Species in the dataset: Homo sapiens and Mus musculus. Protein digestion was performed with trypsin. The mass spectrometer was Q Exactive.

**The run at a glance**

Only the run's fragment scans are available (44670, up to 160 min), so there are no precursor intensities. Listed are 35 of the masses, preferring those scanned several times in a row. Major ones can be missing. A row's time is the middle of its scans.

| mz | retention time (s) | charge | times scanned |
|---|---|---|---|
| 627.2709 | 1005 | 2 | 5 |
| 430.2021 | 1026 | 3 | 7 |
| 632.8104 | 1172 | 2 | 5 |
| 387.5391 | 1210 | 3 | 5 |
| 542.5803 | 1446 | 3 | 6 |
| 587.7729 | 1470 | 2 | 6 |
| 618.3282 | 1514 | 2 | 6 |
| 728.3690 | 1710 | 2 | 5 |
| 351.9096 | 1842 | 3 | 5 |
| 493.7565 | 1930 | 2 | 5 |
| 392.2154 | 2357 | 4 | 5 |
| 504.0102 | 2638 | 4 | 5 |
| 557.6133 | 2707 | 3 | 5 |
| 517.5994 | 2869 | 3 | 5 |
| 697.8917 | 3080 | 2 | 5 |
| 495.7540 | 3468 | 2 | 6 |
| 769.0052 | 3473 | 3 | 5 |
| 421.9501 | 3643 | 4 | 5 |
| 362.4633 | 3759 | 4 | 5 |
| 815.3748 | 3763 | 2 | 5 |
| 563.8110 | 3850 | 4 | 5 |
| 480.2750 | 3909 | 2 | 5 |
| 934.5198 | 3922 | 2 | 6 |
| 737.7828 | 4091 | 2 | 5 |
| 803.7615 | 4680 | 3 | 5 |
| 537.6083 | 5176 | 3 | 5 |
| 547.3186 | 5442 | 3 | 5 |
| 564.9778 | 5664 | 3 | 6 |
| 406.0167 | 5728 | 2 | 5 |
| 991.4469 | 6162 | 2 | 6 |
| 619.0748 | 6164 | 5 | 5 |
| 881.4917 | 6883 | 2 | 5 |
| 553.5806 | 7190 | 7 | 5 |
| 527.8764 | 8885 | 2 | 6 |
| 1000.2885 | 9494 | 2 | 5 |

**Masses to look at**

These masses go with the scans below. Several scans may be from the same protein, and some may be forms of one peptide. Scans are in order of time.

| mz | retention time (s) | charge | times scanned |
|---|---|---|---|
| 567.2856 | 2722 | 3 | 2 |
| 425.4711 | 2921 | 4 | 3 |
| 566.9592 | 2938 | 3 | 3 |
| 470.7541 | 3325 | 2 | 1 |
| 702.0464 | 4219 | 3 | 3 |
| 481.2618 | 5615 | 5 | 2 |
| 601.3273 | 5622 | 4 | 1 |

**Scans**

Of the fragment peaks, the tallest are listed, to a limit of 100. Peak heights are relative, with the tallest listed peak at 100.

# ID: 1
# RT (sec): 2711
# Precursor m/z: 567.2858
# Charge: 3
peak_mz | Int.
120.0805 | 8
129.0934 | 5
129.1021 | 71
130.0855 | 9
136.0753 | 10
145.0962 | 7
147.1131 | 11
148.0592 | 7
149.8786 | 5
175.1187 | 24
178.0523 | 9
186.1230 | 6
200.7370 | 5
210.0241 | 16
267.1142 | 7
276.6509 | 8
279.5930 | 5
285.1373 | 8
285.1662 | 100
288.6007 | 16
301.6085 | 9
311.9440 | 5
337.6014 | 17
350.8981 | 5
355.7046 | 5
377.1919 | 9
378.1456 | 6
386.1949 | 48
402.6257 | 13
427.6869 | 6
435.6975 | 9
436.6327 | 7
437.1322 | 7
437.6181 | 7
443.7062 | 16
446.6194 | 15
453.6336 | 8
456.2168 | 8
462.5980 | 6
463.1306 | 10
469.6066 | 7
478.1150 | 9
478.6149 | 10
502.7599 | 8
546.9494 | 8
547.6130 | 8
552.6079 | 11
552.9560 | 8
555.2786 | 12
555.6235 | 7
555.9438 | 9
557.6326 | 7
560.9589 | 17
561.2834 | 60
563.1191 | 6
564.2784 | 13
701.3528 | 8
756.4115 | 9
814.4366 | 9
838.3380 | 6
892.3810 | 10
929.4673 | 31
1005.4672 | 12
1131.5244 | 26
Fragment assignments:
y(1): 175.1187
y(4)-NH3²⁺: 276.6509
y(4)²⁺: 285.1662
y(6)-H2O²⁺: 377.1919
y(6)²⁺: 386.1949
y(7)²⁺: 443.7062
b(5)-H2O: 555.2786
precursor-H2O³⁺: 561.2834
y(9)²⁺: 564.2784
b(6): 701.3528
b(7): 814.4366
b(8): 929.4673
b(10): 1131.5244
Peptide matches: {"STLRDQIN[+0.9840]SDHRTR": "85%", "something else": "15%"}

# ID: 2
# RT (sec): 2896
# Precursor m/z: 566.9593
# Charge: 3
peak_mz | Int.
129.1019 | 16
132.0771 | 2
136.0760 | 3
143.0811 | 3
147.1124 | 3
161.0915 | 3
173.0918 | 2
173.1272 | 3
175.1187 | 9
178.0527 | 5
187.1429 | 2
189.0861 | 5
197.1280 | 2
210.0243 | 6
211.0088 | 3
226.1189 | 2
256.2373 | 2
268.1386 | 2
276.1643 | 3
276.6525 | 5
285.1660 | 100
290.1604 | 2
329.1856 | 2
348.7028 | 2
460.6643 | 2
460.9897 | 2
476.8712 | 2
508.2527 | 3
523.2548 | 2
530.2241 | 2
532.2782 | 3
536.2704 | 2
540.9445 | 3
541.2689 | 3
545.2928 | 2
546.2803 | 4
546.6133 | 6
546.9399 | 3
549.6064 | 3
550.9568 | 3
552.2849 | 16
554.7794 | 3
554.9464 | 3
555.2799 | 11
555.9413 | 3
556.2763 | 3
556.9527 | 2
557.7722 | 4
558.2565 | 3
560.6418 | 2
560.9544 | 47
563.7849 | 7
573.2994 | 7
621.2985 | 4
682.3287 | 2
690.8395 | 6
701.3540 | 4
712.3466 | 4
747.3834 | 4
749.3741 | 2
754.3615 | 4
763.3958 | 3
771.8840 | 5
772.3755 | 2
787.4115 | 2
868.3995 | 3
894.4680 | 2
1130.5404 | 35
Compared with scan 1, this peptide measures about 0.98 Da lighter. Shared peaks include that scan's b(6), y(1) and y(4)²⁺. Moved by the same mass, divided by the ion's charge: scan 1's b(10) to 1130.5404, y(9)²⁺ to 563.7849.
Fragment assignments:
a(2): 161.0915
y(1): 175.1187
b(2): 189.0861
y(2): 276.1643
y(4)-NH3²⁺: 276.6525
y(4)²⁺: 285.1660
b(9)²⁺: 508.2527
y(9)-H2O²⁺: 554.7794
b(5)-H2O: 555.2799
b(5)-NH3: 556.2763
precursor-H2O³⁺: 560.9544
y(9)²⁺: 563.7849
b(5): 573.2994
y(10)²⁺: 621.2985
y(11)-NH3²⁺: 690.8395
b(6): 701.3540
b(12)²⁺: 712.3466
y(12)-NH3²⁺: 747.3834
y(6)-NH3: 754.3615
y(7)-NH3: 868.3995
b(10): 1130.5404
Peptide matches: {"STLRDQINSDHRTR": "99%"}

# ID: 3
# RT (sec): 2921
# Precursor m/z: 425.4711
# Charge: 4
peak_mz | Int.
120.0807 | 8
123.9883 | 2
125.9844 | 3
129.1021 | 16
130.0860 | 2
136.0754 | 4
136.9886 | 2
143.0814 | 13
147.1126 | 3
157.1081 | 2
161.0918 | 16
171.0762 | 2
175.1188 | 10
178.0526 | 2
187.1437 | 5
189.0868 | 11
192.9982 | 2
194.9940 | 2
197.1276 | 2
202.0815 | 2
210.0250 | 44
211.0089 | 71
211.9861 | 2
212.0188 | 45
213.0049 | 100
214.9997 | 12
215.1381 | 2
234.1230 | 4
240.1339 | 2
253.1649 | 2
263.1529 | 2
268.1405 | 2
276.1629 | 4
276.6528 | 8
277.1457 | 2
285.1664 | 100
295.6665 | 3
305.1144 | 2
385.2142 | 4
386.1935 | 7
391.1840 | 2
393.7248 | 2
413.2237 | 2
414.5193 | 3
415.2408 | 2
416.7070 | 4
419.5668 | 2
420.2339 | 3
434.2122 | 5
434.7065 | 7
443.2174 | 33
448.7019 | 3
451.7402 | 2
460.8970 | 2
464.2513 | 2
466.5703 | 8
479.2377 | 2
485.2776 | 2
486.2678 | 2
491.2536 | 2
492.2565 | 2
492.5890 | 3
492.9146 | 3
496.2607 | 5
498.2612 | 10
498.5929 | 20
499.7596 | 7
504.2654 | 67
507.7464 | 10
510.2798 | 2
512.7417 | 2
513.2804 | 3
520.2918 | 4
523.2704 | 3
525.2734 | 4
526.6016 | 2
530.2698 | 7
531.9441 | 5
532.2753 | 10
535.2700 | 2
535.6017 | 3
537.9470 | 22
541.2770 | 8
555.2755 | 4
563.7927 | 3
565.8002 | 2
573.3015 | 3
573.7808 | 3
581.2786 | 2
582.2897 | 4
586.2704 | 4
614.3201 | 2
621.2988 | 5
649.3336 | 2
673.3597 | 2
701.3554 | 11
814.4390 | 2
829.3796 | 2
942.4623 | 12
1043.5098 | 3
Same neutral mass as scan 2, in a different charge state and at about the same time. The peaks in common include that scan's b(2), b(5), b(6), y(1), y(2), y(4)²⁺, y(9)²⁺ and y(10)²⁺.
Fragment assignments:
y(1)-H2O: 157.1081
a(2): 161.0918
b(2)-H2O: 171.0762
y(1): 175.1188
b(2): 189.0868
y(2): 276.1629
y(4)-NH3²⁺: 276.6528
y(4)²⁺: 285.1664
y(6)²⁺: 386.1935
y(3)-NH3: 415.2408
y(7)-H2O²⁺: 434.2122
y(7)-NH3²⁺: 434.7065
y(7)²⁺: 443.2174
y(11)³⁺: 466.5703
int TLRD: 486.2678
y(8)²⁺: 499.7596
y(12)³⁺: 504.2654
int LRDQ: 513.2804
y(13)³⁺: 537.9470
y(9)-NH3²⁺: 555.2755
y(9)²⁺: 563.7927
b(5): 573.3015
y(10)²⁺: 621.2988
a(6): 673.3597
b(6): 701.3554
b(7): 814.4390
Peptide matches: {"STLRDQINSDHRTR": "99%"}

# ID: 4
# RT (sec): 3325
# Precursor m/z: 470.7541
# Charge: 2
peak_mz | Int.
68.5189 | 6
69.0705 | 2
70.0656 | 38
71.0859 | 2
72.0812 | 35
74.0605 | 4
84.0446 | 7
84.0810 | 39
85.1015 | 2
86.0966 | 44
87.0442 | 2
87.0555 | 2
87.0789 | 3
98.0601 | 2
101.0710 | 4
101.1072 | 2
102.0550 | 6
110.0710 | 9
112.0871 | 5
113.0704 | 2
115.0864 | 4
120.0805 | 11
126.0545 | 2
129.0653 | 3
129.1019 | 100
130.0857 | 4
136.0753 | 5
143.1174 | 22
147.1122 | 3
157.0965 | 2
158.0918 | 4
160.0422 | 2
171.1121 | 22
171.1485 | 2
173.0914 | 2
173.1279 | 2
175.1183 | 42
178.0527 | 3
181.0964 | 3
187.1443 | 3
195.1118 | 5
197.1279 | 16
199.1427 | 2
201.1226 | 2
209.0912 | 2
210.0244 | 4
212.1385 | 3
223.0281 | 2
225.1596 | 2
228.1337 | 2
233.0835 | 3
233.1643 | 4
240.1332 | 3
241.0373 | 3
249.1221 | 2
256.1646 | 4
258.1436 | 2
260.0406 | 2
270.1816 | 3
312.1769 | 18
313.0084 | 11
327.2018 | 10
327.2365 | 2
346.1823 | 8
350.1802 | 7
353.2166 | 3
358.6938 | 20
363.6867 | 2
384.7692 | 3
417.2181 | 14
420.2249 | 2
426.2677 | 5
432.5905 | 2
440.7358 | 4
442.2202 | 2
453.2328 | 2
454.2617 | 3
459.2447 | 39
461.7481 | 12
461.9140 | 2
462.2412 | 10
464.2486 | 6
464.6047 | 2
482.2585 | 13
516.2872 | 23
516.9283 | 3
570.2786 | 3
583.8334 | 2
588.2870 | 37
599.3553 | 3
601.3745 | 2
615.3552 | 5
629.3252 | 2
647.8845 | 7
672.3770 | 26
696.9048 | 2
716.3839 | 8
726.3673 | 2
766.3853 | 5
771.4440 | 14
Fragment assignments:
a(1): 84.0446
K-NH3 immonium: 84.0810
L/I immonium: 86.0966
Q immonium: 101.0710
K immonium: 101.1072
E immonium: 102.0550
H immonium: 110.0710
R-NH3 immonium: 112.0871
F immonium: 120.0805
y(1)-NH3: 158.0918
y(1): 175.1183
a(2): 197.1279
y(2): 312.1769
y(5)-NH3²⁺: 350.1802
b(3): 353.2166
y(5)²⁺: 358.6938
y(3)-NH3: 442.2202
a(4): 454.2617
y(3): 459.2447
precursor-H2O²⁺: 461.7481
precursor-NH3²⁺: 462.2412
b(4)-H2O: 464.2486
b(4): 482.2585
y(4)-H2O: 570.2786
y(4): 588.2870
b(5): 629.3252
y(5): 716.3839
b(6): 766.3853
Peptide matches: {"[-17.0265]-QIKEFHR": "99%"}
Apparently also in the isolation window: AVVGVVAGGGR (2+), giving b(2) 171.1121, b(3) 270.1816, b(4) 327.2018, y(4) 346.1823, y(5) 417.2181, b(5) 426.2677, y(6) 516.2872, y(7) 615.3552, y(8) 672.3770, y(9) 771.4440

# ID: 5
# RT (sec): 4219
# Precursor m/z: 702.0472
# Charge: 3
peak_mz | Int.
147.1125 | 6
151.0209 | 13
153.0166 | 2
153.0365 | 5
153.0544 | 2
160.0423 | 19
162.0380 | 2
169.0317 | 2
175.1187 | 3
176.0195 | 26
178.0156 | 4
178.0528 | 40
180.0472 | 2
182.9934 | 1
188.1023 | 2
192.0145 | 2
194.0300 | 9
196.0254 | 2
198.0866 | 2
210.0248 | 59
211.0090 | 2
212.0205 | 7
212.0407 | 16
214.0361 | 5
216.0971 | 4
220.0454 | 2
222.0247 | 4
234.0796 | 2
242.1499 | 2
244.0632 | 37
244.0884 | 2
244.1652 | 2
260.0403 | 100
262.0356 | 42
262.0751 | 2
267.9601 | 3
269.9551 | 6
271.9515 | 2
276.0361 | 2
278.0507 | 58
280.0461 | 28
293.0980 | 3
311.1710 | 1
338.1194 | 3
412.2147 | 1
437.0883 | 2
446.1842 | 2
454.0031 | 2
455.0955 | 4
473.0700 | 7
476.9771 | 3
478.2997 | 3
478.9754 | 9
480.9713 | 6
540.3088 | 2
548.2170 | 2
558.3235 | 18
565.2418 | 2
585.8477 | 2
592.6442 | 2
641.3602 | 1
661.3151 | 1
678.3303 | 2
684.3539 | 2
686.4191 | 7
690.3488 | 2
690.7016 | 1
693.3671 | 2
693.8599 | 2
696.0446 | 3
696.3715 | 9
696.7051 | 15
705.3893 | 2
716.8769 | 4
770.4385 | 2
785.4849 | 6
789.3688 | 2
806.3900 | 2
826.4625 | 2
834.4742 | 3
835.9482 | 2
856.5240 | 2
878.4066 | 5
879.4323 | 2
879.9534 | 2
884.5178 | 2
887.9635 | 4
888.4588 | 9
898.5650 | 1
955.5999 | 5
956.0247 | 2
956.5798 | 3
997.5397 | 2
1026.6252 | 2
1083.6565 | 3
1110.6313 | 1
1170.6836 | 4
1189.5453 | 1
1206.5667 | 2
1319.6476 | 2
Fragment assignments:
y(1): 147.1125
b(9)²⁺: 478.2997
b(12)²⁺: 585.8477
b(13)-H2O²⁺: 641.3602
precursor-H2O³⁺: 696.0446
precursor-NH3³⁺: 696.3715
precursor-NH3³⁺ isotope: 696.7051
b(9): 955.5999
b(10): 1026.6252
b(11): 1083.6565
b(12): 1170.6836
Peptide matches: {"VSKISLVDLAGSERADSTGAK": "90%"}

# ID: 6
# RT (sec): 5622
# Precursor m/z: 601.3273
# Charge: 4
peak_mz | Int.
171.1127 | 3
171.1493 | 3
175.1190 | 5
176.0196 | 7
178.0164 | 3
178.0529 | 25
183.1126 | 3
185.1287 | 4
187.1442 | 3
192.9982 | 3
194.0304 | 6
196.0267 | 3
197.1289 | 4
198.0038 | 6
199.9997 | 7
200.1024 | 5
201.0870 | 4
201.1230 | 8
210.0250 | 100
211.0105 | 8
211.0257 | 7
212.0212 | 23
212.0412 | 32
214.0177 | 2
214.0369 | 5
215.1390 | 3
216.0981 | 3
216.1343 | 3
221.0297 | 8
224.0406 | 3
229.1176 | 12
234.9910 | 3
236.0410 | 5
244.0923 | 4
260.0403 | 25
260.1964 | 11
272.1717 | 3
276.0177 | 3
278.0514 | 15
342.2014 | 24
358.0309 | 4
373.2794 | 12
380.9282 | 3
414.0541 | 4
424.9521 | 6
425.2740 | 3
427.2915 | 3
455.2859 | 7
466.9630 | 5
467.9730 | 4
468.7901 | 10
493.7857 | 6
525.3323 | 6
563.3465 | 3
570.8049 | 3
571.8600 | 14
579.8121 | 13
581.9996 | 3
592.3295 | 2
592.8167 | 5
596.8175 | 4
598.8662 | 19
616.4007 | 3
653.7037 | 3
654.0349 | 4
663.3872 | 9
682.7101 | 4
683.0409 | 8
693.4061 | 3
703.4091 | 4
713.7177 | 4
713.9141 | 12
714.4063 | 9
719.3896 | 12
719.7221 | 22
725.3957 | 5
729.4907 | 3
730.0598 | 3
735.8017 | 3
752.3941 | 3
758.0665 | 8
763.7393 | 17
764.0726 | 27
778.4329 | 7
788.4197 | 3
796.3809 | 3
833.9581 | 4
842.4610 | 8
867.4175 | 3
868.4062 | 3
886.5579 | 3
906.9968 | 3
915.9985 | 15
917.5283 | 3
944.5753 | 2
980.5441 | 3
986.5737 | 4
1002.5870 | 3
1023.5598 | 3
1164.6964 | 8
Fragment assignments:
y(1): 175.1190
a(2): 201.1230
b(2): 229.1176
y(2): 272.1717
y(7)²⁺: 425.2740
y(8)²⁺: 468.7901
y(9)²⁺: 525.3323
precursor-H2O⁴⁺: 596.8175
y(10)²⁺: 598.8662
y(16)³⁺: 653.7037
y(16)³⁺ isotope: 654.0349
y(11)²⁺: 663.3872
y(17)³⁺: 682.7101
y(17)³⁺ isotope: 683.0409
y(12)²⁺: 713.9141
y(18)³⁺: 725.3957
y(19)³⁺: 763.7393
y(19)³⁺ isotope: 764.0726
y(13)²⁺: 778.4329
y(14)²⁺: 842.4610
y(15)-H2O²⁺: 906.9968
y(15)²⁺: 915.9985
y(17)²⁺: 1023.5598
Peptide matches: {"IDQSKFQETEFLSPPRKVPR": "99%"}

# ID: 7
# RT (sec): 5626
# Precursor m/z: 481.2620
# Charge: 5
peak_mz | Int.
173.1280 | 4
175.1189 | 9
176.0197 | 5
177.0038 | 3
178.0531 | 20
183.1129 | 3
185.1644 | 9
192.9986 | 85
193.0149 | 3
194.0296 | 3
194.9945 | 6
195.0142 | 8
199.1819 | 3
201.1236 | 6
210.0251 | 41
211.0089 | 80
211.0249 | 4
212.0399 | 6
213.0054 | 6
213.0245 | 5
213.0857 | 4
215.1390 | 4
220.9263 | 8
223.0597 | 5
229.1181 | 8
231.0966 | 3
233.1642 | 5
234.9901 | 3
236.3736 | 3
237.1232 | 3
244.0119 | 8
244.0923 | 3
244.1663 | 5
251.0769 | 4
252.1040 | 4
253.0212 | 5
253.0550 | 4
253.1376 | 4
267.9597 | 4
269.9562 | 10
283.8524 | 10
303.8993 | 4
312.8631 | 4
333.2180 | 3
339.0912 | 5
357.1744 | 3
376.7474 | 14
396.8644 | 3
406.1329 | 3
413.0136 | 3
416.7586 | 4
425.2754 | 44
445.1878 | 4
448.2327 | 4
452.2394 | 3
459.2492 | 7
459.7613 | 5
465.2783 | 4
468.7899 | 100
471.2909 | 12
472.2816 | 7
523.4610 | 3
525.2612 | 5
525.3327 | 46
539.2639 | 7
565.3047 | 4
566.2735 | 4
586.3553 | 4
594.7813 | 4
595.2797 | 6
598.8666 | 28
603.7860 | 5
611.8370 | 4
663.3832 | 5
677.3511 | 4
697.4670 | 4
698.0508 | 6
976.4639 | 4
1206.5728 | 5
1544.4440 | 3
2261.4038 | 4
The same neutral mass as scan 6, in a different charge state and at about the same time. Shared peaks include that scan's b(2), y(1), y(7)²⁺, y(8)²⁺, y(9)²⁺, y(10)²⁺ and y(11)²⁺.
Fragment assignments:
y(1): 175.1189
a(2): 201.1236
b(2): 229.1181
y(7)³⁺: 283.8524
y(8)³⁺: 312.8631
b(3): 357.1744
y(6)²⁺: 376.7474
y(7)-NH3²⁺: 416.7586
y(7)²⁺: 425.2754
y(8)²⁺: 468.7899
y(9)²⁺: 525.3327
b(9)²⁺: 539.2639
b(10)-H2O²⁺: 594.7813
y(10)²⁺: 598.8666
b(10)²⁺: 603.7860
y(11)²⁺: 663.3832
b(10): 1206.5728
Peptide matches: {"IDQSKFQETEFLSPPRKVPR": "99%"}

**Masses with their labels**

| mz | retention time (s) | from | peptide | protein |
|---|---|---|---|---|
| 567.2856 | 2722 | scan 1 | STLRDQIN[+0.9840]SDHRTR | SF3A3 |
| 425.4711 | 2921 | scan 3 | STLRDQINSDHRTR | SF3A3 |
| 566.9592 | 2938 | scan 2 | STLRDQINSDHRTR | SF3A3 |
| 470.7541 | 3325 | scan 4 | [-17.0265]-QIKEFHR | SF3A3 |
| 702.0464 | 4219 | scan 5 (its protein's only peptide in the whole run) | VSKISLVDLAGSERADSTGAK | KIF1A (or a close relative) (rests on one peptide) |
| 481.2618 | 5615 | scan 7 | IDQSKFQETEFLSPPRKVPR | TMPO |
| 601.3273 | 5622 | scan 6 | IDQSKFQETEFLSPPRKVPR | TMPO |

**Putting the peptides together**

- Scans 1, 2, 3 and 4: 2 peptides of Splicing factor 3A subunit 3 (SF3A3, Q12874). These scans cover residues 31-44 and 90-96 of its 501 residues.